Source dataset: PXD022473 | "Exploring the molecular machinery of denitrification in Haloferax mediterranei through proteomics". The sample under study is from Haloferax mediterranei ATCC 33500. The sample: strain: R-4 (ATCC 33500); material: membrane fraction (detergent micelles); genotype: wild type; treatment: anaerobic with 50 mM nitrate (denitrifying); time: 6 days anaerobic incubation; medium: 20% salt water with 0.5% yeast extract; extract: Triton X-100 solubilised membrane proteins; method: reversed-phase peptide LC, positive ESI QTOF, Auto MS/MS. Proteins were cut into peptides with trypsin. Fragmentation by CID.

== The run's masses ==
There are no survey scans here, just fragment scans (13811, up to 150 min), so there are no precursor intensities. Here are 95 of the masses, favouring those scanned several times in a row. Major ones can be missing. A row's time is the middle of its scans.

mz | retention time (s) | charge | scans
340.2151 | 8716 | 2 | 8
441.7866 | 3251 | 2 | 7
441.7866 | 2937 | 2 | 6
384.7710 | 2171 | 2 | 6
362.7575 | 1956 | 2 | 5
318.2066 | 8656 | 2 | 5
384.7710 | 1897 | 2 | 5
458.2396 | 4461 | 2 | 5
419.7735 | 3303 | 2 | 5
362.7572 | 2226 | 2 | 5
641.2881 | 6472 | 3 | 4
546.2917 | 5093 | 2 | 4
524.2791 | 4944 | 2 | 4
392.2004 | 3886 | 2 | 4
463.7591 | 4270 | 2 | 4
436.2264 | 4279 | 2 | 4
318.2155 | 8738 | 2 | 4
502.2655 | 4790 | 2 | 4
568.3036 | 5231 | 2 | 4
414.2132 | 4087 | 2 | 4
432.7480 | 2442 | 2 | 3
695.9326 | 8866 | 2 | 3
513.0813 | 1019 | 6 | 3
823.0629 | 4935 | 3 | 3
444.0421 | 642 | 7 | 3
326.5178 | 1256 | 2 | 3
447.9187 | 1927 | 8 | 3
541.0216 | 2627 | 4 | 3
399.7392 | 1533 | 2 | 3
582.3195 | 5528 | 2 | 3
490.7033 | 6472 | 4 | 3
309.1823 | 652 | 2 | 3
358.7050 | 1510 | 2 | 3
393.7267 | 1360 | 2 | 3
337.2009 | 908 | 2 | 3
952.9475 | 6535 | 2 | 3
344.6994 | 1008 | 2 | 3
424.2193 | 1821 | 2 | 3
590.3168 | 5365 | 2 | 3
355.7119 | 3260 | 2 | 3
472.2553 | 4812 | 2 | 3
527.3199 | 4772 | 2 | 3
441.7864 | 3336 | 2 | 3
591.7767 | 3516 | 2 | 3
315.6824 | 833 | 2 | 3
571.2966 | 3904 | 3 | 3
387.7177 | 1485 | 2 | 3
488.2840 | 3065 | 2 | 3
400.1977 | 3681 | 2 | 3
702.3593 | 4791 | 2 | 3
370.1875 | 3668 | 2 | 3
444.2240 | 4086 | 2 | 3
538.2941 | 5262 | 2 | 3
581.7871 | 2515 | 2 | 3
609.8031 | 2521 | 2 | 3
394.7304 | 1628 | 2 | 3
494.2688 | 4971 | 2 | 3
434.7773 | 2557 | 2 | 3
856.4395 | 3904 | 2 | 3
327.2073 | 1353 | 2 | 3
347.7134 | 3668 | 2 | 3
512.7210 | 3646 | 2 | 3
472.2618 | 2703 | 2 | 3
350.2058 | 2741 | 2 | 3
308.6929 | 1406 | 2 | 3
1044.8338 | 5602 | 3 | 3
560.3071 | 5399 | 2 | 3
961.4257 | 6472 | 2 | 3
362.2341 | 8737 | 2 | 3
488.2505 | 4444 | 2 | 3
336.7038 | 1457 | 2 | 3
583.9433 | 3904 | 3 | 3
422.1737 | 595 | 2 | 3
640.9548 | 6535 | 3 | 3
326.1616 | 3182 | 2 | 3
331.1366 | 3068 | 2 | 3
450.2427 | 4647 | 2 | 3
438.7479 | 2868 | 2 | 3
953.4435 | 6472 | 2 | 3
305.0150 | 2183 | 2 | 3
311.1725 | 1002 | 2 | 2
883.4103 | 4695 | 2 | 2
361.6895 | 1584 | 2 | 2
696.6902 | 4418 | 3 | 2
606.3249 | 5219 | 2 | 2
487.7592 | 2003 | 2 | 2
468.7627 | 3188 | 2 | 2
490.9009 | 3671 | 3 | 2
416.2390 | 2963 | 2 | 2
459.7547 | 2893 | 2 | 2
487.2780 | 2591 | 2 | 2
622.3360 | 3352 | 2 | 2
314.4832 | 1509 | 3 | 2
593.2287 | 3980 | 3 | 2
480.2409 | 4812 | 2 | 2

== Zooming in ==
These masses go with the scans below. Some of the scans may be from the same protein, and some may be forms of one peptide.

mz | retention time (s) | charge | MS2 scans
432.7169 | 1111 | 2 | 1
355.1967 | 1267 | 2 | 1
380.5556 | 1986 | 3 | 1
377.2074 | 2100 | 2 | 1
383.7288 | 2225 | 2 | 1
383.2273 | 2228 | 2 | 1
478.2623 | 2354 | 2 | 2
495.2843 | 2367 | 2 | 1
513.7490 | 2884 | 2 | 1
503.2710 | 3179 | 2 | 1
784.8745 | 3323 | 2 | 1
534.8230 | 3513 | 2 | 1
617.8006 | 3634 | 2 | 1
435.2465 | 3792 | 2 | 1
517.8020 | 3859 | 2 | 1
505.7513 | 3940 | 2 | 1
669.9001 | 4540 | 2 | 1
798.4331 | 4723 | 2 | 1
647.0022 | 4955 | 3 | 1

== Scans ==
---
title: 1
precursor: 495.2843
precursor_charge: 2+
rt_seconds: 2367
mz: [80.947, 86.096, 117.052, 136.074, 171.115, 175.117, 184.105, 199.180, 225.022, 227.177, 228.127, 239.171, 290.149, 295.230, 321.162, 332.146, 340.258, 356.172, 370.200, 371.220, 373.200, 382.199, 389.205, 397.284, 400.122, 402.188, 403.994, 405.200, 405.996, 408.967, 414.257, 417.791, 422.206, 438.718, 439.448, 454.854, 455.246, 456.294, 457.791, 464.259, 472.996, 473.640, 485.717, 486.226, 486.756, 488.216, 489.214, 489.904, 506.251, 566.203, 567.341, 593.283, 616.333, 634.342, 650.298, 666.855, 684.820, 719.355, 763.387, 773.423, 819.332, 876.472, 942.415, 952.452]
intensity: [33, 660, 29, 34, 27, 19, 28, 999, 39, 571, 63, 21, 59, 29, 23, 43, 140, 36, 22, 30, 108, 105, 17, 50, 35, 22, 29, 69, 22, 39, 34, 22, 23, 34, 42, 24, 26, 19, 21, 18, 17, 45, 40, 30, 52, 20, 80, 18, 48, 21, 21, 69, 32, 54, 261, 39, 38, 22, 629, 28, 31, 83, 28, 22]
Suggested sequence: LLLGSTTER
P(correct): 99%
From: Universal stress protein (uspA, I3R6M7)
Interpreted peaks: 86.096 immonium L/I, 175.117 y(1), 199.180 a(2), 227.177 b(2), 340.258 b(3), 373.200 y(7)-H2O++, 382.199 y(7)++, 397.284 b(4), 405.200 y(3), 506.251 y(4), 567.341 b(6)-H2O, 593.283 y(5), 650.298 y(6), 763.387 y(7), 876.472 y(8)

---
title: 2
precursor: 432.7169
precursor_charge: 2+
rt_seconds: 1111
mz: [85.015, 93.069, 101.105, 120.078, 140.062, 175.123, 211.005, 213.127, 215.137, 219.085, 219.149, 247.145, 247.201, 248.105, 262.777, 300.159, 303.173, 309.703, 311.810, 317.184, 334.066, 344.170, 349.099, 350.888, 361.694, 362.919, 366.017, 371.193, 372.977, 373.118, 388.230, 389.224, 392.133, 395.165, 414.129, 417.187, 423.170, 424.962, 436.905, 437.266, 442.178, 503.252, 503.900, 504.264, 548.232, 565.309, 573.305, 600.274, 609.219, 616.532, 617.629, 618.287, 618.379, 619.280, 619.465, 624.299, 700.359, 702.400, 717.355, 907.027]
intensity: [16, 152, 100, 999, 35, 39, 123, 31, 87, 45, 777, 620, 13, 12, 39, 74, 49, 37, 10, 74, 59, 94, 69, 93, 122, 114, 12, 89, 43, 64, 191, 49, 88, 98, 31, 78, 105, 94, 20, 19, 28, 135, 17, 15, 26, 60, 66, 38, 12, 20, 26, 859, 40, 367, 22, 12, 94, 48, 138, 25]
Suggested sequence: FVDDAAAR
P(correct): 90%
From: Universal stress protein (uspA, I3R6M7)
Interpreted peaks: 120.078 immonium F, 219.149 a(2), 247.145 b(2), 388.230 y(4), 503.252 y(5), 548.232 b(5), 600.274 y(6)-H2O, 618.287 y(6), 619.280 b(6), 717.355 y(7)

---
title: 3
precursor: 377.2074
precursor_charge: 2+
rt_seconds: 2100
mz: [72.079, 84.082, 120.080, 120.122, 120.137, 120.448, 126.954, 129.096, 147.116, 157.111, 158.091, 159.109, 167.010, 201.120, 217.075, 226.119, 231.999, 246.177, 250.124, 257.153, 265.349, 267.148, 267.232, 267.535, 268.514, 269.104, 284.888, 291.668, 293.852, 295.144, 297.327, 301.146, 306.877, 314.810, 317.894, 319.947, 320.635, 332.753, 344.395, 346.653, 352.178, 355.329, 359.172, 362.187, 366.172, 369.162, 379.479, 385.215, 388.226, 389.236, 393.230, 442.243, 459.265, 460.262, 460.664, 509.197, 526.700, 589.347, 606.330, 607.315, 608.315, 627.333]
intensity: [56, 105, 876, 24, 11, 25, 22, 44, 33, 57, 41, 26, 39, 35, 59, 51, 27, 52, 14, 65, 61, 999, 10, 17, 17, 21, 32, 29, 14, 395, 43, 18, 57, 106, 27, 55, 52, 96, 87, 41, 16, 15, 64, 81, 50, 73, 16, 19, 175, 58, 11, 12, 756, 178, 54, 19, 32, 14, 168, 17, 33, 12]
Suggested sequence: FFAGGVR
P(correct): 70%
Other candidates: something else - 30%
From: Ferrichrome-binding protein (C439_11048, M0IUX7), if the peptide is right
Interpreted peaks: 72.079 immonium V, 120.080 immonium F, 158.091 y(1)-NH3, 267.148 a(2), 295.144 b(2), 388.226 y(4), 442.243 y(5)-NH3, 459.265 y(5), 606.330 y(6)

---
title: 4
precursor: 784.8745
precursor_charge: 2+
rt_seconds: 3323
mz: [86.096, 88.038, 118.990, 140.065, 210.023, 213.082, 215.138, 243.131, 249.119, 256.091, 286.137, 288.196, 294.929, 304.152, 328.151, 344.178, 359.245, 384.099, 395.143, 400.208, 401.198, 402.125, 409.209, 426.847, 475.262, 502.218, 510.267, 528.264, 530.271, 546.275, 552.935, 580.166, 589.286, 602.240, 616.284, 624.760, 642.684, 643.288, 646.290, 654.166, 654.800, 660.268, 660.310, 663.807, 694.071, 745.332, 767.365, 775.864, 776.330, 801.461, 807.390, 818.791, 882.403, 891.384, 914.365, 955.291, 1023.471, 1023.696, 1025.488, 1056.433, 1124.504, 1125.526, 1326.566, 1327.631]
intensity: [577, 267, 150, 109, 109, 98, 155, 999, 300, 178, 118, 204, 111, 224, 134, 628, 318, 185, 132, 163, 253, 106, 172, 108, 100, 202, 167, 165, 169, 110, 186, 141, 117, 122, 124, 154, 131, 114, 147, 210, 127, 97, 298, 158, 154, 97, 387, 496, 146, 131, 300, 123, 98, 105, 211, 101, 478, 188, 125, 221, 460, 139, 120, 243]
Suggested sequence: IETTTSEFADDALR
P(correct): 99%
From: Ca2+-transporting ATPase (BM92_04550, M0J568)
Interpreted peaks: 86.096 immonium L/I, 88.038 immonium D, 215.138 a(2), 243.131 b(2), 288.196 y(2), 344.178 b(3), 359.245 y(3), 528.264 b(5)-H2O, 546.275 b(5), 589.286 y(5), 643.288 y(6)-NH3, 654.800 y(12)-H2O++, 663.807 y(12)++, 775.864 prec-H2O++, 807.390 y(7), 891.384 b(8)-H2O, 1023.471 y(9), 1124.504 y(10)

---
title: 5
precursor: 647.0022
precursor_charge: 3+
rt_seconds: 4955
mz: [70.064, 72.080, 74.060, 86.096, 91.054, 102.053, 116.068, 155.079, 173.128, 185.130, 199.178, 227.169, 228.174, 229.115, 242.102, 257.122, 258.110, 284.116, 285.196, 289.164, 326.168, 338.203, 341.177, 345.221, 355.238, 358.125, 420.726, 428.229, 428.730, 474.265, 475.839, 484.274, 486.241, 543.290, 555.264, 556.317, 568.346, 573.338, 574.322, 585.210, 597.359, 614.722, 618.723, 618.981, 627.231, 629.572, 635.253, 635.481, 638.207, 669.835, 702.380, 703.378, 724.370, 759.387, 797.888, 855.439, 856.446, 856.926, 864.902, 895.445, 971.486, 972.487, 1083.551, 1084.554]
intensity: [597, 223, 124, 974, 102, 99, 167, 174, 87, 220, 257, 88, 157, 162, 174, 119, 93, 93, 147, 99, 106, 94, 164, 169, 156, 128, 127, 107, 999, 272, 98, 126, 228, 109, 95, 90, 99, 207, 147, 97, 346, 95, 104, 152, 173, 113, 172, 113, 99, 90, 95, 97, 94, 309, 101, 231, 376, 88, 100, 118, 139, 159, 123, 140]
Suggested sequence: LLGEAIEEIDPGEVEAVR
P(correct): 99%
From: Phosphonate ABC transporter permease (phnD2, I3R6I4)
Interpreted peaks: 70.064 immonium P, 72.080 immonium V, 86.096 immonium L/I, 102.053 immonium E, 199.178 a(2), 229.115 int. ID, 326.168 int. IDP, 345.221 y(3), 428.730 y(8)++, 474.265 y(4), 484.274 b(5), 486.241 y(9)++, 556.317 y(5)-NH3, 573.338 y(5), 597.359 b(6), 702.380 y(6), 759.387 y(7), 855.439 b(8), 856.446 y(8), 856.926 y(16)++, 971.486 y(9), 972.487 y(9) 13C, 1083.551 b(10), 1084.554 y(10)

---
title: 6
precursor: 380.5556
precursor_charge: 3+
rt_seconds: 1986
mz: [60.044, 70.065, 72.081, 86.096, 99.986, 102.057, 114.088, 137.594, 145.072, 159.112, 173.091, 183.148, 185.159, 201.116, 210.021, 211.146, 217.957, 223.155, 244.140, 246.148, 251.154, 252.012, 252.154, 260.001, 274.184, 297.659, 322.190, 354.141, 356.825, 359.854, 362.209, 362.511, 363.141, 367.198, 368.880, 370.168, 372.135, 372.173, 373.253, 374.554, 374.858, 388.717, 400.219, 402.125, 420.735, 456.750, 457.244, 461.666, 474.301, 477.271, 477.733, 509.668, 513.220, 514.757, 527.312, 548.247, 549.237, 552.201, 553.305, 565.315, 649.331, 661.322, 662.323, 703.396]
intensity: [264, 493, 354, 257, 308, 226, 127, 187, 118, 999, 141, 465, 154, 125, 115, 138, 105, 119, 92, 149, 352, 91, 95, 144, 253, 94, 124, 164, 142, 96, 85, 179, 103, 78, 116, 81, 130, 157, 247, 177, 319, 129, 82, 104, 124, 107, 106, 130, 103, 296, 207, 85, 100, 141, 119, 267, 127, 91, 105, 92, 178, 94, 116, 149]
Suggested sequence: SVLHAGTTVVR
P(correct): 99%
From: Ca2+-transporting ATPase (BM92_04550, M0J568)
Interpreted peaks: 60.044 a(1), 72.081 immonium V, 86.096 immonium L/I, 137.594 y(2)++, 159.112 a(2), 274.184 y(2), 373.253 y(3), 374.554 prec-H2O+++, 420.735 y(8)++, 474.301 y(4), 477.271 y(9)++, 565.315 b(6), 703.396 y(7)

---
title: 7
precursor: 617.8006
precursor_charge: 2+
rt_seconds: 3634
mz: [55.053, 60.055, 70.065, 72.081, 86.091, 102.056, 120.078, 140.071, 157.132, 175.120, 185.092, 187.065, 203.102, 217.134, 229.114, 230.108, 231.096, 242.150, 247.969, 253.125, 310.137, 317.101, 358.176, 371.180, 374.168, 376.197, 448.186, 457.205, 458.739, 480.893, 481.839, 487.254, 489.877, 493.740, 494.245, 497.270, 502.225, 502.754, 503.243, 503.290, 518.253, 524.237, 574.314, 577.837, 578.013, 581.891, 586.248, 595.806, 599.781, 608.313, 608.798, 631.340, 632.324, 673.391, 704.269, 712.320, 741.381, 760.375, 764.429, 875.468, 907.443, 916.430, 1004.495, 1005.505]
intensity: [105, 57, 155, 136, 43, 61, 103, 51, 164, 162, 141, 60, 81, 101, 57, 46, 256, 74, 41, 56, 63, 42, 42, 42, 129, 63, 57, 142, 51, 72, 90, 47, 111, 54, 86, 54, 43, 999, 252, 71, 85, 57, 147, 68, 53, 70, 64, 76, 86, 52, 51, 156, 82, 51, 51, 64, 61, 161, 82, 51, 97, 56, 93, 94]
Suggested sequence: ETPFEIEVDR
P(correct): 99%
From: Ca2+-transporting ATPase (BM92_04550, M0J568)
Interpreted peaks: 70.065 immonium P, 72.081 immonium V, 102.056 a(1), 120.078 immonium F, 175.120 y(1), 203.102 a(2), 231.096 b(2), 310.137 b(3)-H2O, 374.168 int. PFE, 457.205 b(4)-H2O, 487.254 int. PFEI, 493.740 y(8)-H2O++, 494.245 y(8)-NH3++, 502.754 y(8)++, 518.253 y(4), 586.248 b(5)-H2O, 608.798 prec-H2O++, 631.340 y(5), 760.375 y(6), 907.443 y(7), 1004.495 y(8), 1005.505 y(8) 13C

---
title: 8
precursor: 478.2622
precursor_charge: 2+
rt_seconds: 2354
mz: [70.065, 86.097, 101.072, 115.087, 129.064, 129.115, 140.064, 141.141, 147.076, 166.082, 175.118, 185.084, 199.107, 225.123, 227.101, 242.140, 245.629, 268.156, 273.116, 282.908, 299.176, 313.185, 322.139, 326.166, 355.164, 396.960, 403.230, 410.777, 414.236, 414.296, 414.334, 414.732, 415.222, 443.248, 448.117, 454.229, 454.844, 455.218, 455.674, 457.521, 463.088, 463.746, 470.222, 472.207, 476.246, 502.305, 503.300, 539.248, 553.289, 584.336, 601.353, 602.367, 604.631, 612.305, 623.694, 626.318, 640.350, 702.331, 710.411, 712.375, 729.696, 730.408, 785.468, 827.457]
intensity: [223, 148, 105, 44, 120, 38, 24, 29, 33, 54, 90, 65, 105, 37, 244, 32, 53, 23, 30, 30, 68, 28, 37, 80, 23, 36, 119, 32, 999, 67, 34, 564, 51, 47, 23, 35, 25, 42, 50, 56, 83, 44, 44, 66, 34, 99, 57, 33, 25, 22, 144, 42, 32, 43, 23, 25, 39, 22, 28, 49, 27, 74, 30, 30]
Suggested sequence: GAPEVVLDR
P(correct): 99%
From: Ca2+-transporting ATPase (BM92_04550, M0J568)
Interpreted peaks: 70.065 immonium P, 86.097 immonium L/I, 101.072 a(2), 129.064 b(2), 129.115 immonium R, 175.118 y(1), 199.107 int. PE-CO, 227.101 int. PE, 273.116 y(2)-NH3, 355.164 b(4), 403.230 y(3), 414.236 y(7)++, 454.229 b(5), 502.305 y(4), 553.289 b(6), 584.336 y(5)-NH3, 730.408 y(6), 827.457 y(7)

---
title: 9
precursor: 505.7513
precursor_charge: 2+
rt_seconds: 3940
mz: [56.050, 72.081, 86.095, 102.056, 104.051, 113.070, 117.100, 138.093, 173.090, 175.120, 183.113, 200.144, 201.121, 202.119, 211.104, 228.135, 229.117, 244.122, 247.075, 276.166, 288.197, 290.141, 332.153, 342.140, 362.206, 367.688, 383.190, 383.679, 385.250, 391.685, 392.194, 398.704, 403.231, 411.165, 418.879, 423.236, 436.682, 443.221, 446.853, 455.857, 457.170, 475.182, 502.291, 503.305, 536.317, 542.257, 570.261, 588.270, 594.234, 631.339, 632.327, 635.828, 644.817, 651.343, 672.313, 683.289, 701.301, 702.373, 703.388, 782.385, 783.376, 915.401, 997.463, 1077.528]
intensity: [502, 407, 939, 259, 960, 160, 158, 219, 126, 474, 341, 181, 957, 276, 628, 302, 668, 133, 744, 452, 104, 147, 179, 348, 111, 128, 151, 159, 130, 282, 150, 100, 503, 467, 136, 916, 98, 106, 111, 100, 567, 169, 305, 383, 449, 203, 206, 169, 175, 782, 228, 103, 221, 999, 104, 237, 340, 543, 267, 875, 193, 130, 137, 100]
Suggested sequence: EVMDLFTR
P(correct): 99%
From: Phosphonate ABC transporter permease (phnD2, I3R6I4)
Interpreted peaks: 72.081 immonium V, 86.095 immonium L/I, 102.056 a(1), 104.051 immonium M, 175.120 y(1), 201.121 a(2), 211.104 b(2)-H2O, 229.117 b(2), 247.075 int. MD, 276.166 y(2), 362.206 int. LFT, 383.190 y(6)-NH3++, 423.236 y(3), 457.170 b(4)-H2O, 475.182 b(4), 536.317 y(4), 570.261 b(5)-H2O, 588.270 b(5), 651.343 y(5), 782.385 y(6)

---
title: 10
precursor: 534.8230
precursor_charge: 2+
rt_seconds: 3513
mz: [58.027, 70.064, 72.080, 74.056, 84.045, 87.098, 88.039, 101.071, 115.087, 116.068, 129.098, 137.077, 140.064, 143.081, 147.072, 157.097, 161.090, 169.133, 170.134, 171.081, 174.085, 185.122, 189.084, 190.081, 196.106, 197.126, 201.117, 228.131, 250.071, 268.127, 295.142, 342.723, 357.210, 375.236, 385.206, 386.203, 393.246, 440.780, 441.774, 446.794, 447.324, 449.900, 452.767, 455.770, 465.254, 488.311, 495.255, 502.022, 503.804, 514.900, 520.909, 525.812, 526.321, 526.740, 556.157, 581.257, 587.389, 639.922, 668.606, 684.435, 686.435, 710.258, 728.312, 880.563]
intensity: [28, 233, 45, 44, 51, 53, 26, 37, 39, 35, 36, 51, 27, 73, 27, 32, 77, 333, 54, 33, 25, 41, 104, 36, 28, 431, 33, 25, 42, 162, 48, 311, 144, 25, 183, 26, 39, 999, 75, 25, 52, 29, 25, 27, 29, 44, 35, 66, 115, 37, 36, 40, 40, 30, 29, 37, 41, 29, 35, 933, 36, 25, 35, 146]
Suggested sequence: TSPVPVLTVR
P(correct): 99%
From: Universal stress protein (uspA, I3R6M7)
Interpreted peaks: 70.064 immonium P, 72.080 immonium V, 161.090 a(2), 169.133 int. PV-CO, 189.084 b(2), 197.126 int. PV, 268.127 b(3)-H2O, 342.723 y(6)++, 357.210 a(4), 375.236 y(3), 385.206 b(4), 393.246 int. PVPV, 440.780 y(8)++, 488.311 y(4), 525.812 prec-H2O++, 526.321 prec-NH3++, 587.389 y(5), 684.435 y(6), 880.563 y(8)

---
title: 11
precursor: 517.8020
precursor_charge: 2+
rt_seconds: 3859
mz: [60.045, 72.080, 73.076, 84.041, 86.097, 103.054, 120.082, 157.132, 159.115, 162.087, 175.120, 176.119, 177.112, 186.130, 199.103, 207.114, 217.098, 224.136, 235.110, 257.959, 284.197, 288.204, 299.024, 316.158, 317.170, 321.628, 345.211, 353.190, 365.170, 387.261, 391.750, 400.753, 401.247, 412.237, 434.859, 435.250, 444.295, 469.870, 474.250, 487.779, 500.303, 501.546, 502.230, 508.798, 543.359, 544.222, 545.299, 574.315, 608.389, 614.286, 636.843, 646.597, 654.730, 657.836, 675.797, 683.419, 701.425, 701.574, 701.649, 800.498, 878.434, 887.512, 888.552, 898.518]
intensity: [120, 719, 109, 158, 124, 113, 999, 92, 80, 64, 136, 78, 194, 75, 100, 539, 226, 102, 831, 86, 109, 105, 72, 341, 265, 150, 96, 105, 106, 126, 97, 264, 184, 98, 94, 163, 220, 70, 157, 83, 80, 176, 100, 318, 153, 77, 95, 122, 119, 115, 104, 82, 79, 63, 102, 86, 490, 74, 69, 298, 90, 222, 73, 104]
Suggested sequence: FSVGTVGVLR
P(correct): 99%
From: Phosphoglycerate kinase (pgk, I3R1S1)
Interpreted peaks: 60.045 immonium S, 72.080 immonium V, 86.097 immonium L/I, 120.082 immonium F, 175.120 y(1), 207.114 a(2), 217.098 b(2)-H2O, 235.110 b(2), 288.204 y(2), 391.750 y(8)-H2O++, 400.753 y(8)++, 444.295 y(4), 508.798 prec-H2O++, 543.359 y(5), 683.419 y(7)-H2O, 701.425 y(7), 800.498 y(8)

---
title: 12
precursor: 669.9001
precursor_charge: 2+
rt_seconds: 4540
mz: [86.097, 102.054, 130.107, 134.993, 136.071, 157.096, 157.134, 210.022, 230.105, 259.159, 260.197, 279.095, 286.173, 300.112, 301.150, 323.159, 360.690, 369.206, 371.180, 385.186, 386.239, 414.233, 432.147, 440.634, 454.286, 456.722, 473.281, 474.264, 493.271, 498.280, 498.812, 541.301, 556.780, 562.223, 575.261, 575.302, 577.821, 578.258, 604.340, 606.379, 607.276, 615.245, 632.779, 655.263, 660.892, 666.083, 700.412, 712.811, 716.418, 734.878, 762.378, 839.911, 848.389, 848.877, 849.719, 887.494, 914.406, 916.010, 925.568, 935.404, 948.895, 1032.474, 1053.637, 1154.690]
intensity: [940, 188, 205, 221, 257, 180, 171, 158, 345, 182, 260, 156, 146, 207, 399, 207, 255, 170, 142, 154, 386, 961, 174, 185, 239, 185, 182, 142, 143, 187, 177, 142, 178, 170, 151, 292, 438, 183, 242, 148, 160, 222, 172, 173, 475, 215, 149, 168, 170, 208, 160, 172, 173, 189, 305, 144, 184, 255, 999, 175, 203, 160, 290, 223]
Suggested sequence: ALTGAPLAGVEVLK
P(correct): 90%
From: Phosphoglycerate kinase (pgk, I3R1S1)
Interpreted peaks: 86.097 immonium L/I, 102.054 immonium E, 157.134 a(2), 260.197 y(2), 286.173 b(3), 386.239 a(5), 414.233 b(5), 454.286 y(9)-H2O++, 493.271 b(6)-H2O, 498.812 y(10)++, 660.892 prec-H2O++, 925.568 y(9), 1053.637 y(11), 1154.690 y(12)

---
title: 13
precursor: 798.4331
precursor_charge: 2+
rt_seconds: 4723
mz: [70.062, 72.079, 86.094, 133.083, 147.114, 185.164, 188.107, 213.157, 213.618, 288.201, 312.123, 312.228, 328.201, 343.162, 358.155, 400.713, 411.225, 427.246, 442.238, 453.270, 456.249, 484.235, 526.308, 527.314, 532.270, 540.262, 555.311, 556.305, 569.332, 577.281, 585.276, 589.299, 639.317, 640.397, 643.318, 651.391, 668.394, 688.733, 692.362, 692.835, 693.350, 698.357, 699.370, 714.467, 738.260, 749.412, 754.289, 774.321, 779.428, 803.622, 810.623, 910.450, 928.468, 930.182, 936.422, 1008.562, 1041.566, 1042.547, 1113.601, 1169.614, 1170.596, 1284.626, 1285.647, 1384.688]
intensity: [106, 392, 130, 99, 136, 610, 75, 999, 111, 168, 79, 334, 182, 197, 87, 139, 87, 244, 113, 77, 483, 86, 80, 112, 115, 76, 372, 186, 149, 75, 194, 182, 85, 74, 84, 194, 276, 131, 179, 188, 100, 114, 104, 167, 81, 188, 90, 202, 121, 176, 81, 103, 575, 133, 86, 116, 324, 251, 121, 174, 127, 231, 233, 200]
Suggested sequence: VLVDGAIEPLGDELR
P(correct): 99%
From: Ca2+-transporting ATPase (BM92_04550, M0J568)
Interpreted peaks: 70.062 immonium P, 72.079 immonium V, 86.094 immonium L/I, 185.164 a(2), 213.157 b(2), 288.201 y(2), 312.228 b(3), 343.162 int. VDGA, 411.225 int. AIEP, 453.270 int. IEPL, 527.314 a(6), 532.270 y(4), 555.311 b(6), 589.299 y(5), 640.397 a(7), 668.394 b(7), 692.362 y(13)++, 779.428 b(8)-H2O, 910.450 y(8)-H2O, 928.468 y(8), 1041.566 y(9), 1169.614 y(11), 1284.626 y(12)

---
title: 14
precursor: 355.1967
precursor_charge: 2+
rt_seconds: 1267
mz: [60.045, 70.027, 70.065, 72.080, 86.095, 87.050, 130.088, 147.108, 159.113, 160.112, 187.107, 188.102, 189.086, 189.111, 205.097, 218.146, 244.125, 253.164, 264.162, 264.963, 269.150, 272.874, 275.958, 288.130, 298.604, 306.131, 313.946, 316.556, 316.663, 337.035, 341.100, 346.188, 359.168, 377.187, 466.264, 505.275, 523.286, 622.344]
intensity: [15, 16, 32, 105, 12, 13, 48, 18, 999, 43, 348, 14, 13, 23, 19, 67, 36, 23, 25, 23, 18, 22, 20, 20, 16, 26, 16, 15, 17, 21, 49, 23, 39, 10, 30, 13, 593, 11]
Suggested sequence: SVGFTAK
P(correct): 90%
From: Phosphonate ABC transporter permease (phnD2, I3R6I4)
Interpreted peaks: 60.045 a(1), 72.080 immonium V, 130.088 y(1)-NH3, 147.108 y(1), 159.113 a(2), 187.107 b(2), 218.146 y(2), 244.125 b(3), 346.188 prec-H2O++, 466.264 y(4), 505.275 y(5)-H2O, 523.286 y(5), 622.344 y(6)

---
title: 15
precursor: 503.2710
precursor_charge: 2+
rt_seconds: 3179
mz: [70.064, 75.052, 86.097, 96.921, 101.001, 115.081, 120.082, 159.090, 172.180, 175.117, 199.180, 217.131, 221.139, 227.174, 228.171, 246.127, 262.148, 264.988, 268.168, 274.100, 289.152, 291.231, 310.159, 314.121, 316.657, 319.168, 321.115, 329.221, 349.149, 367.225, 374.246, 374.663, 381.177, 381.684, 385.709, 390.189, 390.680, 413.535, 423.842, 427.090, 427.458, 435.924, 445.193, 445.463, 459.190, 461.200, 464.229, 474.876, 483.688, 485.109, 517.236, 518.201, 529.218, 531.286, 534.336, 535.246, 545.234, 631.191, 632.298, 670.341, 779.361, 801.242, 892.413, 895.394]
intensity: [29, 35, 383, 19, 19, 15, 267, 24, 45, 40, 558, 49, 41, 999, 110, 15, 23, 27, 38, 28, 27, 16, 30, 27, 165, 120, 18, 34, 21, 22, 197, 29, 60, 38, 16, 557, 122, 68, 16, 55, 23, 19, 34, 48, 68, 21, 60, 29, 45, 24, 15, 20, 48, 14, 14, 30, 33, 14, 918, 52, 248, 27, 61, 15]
Suggested sequence: LLFPTDGSR
P(correct): 99%
From: Universal stress protein (uspA, I3R6M7)
Interpreted peaks: 70.064 immonium P, 86.097 immonium L/I, 120.082 immonium F, 175.117 y(1), 199.180 a(2), 227.174 b(2), 262.148 y(2), 274.100 int. TDG, 316.657 y(6)++, 319.168 y(3), 374.246 b(3), 381.177 y(7)-H2O++, 390.189 y(7)++, 461.200 int. FPTD, 517.236 y(5)-H2O, 535.246 y(5), 632.298 y(6), 779.361 y(7)

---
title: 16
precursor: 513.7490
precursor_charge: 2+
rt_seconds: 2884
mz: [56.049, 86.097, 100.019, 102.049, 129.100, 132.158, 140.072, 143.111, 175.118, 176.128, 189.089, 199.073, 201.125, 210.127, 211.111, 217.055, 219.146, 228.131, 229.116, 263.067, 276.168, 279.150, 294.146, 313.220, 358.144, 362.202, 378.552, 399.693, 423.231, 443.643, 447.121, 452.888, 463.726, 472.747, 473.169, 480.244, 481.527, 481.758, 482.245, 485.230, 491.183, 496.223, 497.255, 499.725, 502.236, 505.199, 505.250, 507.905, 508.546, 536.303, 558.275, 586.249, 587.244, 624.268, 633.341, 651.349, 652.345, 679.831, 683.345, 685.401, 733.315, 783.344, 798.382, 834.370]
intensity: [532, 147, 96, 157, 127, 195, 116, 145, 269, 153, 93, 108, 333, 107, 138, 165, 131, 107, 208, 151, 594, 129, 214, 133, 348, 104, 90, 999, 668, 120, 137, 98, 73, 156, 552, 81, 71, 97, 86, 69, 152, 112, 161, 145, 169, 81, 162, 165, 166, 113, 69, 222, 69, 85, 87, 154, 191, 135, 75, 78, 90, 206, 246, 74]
Relative to scan 9, the neutral mass is about 16.00 Da heavier. Shared peaks include that scan's b(2), y(1), y(2), y(3) and y(5). Moved by the same mass: that scan's b(4) to 491.183, y(6) to 798.382.
Suggested sequence: EVM[Oxidation]DLFTR
P(correct): 99%
From: Phosphonate ABC transporter permease (phnD2, I3R6I4)
Interpreted peaks: 86.097 immonium L/I, 175.118 y(1), 201.125 a(2), 211.111 b(2)-H2O, 229.116 b(2), 263.067 int. M[Oxidation]D, 276.168 y(2), 358.144 b(3)-H2O, 399.693 y(6)++, 423.231 y(3), 473.169 b(4)-H2O, 491.183 b(4), 586.249 b(5)-H2O, 633.341 y(5)-H2O, 651.349 y(5), 733.315 b(6)-H2O, 798.382 y(6), 834.370 b(7)-H2O

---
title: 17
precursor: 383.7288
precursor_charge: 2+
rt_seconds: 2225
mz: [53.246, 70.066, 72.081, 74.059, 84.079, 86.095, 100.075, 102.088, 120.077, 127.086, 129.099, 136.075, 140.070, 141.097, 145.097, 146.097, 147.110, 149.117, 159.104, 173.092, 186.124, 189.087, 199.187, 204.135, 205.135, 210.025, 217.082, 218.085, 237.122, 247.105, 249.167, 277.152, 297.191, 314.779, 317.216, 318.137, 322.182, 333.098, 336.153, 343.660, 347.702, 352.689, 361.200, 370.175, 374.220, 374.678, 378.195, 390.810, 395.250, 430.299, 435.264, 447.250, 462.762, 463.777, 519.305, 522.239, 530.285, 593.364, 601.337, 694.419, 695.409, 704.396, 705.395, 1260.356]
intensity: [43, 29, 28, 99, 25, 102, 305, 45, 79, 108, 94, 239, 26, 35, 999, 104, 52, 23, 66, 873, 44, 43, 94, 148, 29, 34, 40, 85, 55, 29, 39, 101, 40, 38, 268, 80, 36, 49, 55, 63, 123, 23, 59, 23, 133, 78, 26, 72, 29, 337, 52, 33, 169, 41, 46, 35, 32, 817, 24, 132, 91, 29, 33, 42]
Suggested sequence: ATYLLGK picked at isotope +1
P(correct): 99%
From: Phosphonate ABC transporter permease (phnD2, I3R6I4)
Interpreted peaks: 74.059 immonium T, 86.095 immonium L/I, 136.075 immonium Y, 145.097 a(2), 147.110 y(1), 173.092 b(2), 186.124 y(2)-H2O, 204.135 y(2), 277.152 int. YL, 297.191 y(5)++, 317.216 y(3), 336.153 b(3), 374.220 prec-H2O++, 430.299 y(4), 593.364 y(5), 601.337 b(6)-H2O, 694.419 y(6)

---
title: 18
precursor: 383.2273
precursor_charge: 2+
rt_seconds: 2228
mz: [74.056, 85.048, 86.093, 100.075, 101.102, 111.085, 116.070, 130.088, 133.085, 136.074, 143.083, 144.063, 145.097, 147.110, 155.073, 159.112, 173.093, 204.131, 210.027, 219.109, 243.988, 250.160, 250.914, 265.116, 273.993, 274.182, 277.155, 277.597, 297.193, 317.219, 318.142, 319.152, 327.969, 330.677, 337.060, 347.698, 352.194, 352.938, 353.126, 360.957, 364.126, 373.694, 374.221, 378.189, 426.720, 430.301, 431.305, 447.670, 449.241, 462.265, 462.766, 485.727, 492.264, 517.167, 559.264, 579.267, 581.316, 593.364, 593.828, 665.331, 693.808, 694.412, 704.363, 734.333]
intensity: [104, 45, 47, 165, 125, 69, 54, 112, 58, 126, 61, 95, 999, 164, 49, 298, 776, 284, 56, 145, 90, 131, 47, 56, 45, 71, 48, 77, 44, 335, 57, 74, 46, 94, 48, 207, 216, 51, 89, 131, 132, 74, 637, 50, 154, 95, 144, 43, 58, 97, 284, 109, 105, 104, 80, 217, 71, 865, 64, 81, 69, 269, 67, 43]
Suggested sequence: ATYLLGK
P(correct): 99%
From: Phosphonate ABC transporter permease (phnD2, I3R6I4)
Interpreted peaks: 130.088 y(1)-NH3, 136.074 immonium Y, 145.097 a(2), 147.110 y(1), 173.093 b(2), 204.131 y(2), 265.116 int. TY, 277.155 int. YL, 317.219 y(3), 318.142 b(3)-H2O, 374.221 prec-H2O++, 430.301 y(4), 449.241 b(4), 593.364 y(5), 694.412 y(6)

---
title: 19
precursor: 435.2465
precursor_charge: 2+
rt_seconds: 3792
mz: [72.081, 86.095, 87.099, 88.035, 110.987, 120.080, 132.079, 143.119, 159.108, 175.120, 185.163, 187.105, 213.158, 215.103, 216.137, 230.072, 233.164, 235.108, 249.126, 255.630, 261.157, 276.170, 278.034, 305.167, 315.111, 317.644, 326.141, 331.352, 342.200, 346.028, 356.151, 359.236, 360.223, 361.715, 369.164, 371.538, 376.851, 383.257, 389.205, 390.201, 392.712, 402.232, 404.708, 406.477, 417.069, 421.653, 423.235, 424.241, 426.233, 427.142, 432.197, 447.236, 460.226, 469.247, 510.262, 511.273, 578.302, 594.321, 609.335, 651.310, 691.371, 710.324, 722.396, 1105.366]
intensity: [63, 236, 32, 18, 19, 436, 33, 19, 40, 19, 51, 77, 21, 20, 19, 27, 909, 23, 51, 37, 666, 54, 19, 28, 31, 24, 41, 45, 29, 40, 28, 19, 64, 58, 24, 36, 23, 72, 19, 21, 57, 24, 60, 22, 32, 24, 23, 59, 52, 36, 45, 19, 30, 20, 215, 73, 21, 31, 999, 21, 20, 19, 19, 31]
Suggested sequence: FIVSFTR
P(correct): 98%
From: Phosphonate ABC transporter permease (phnD2, I3R6I4)
Interpreted peaks: 72.081 immonium V, 86.095 immonium L/I, 87.099 immonium L/I 13C, 120.080 immonium F, 175.120 y(1), 185.163 int. IV-CO, 187.105 int. VS, 213.158 int. IV, 233.164 a(2), 235.108 int. SF, 261.157 b(2), 276.170 y(2), 305.167 y(5)++, 360.223 b(3), 361.715 y(6)++, 423.235 y(3), 426.233 prec-H2O++, 510.262 y(4), 594.321 b(5), 609.335 y(5)

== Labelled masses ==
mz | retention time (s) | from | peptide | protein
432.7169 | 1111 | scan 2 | FVDDAAAR | uspA
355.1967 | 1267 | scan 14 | SVGFTAK | phnD2
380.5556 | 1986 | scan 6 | SVLHAGTTVVR | Ca2+-transporting ATPase (M0J568)
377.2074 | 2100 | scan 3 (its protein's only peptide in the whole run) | FFAGGVR (uncertain) | Ferrichrome-binding protein (M0IUX7), if the peptide is right (rests on one peptide)
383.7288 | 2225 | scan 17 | ATYLLGK picked at isotope +1 | phnD2
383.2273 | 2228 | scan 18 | ATYLLGK | phnD2
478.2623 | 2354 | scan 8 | GAPEVVLDR | Ca2+-transporting ATPase (M0J568)
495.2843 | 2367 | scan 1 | LLLGSTTER | uspA
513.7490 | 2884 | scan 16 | EVM[Oxidation]DLFTR | phnD2
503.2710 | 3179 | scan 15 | LLFPTDGSR | uspA
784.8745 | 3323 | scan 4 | IETTTSEFADDALR | Ca2+-transporting ATPase (M0J568)
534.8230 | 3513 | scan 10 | TSPVPVLTVR | uspA
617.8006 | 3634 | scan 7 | ETPFEIEVDR | Ca2+-transporting ATPase (M0J568)
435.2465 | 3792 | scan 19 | FIVSFTR | phnD2
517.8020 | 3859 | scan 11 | FSVGTVGVLR | pgk
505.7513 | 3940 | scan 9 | EVMDLFTR | phnD2
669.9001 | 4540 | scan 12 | ALTGAPLAGVEVLK | pgk
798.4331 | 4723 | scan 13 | VLVDGAIEPLGDELR | Ca2+-transporting ATPase (M0J568)
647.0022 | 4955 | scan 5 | LLGEAIEEIDPGEVEAVR | phnD2

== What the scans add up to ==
- Scans 1, 2, 10 and 15: 4 peptides of Universal stress protein (uspA, I3R6M7). These scans cover residues 5-13, 64-71, 117-125 and 278-287 of its 293 residues.
- Scans 4, 6, 7, 8 and 13: 5 peptides of Ca2+-transporting ATPase (BM92_04550, M0J568). These scans cover residues 225-235, 265-274, 483-491, 495-509 and 512-525 of its 921 residues.
- Scans 5, 9, 14, 16, 17, 18 and 19: 5 peptides of Phosphonate ABC transporter permease (phnD2, I3R6I4). These scans cover residues 54-61, 111-124 and 154-178 of its 268 residues.
- Scans 11 and 12: 2 peptides of Phosphoglycerate kinase (pgk, I3R1S1). These scans cover residues 334-343 and 386-399 of its 399 residues.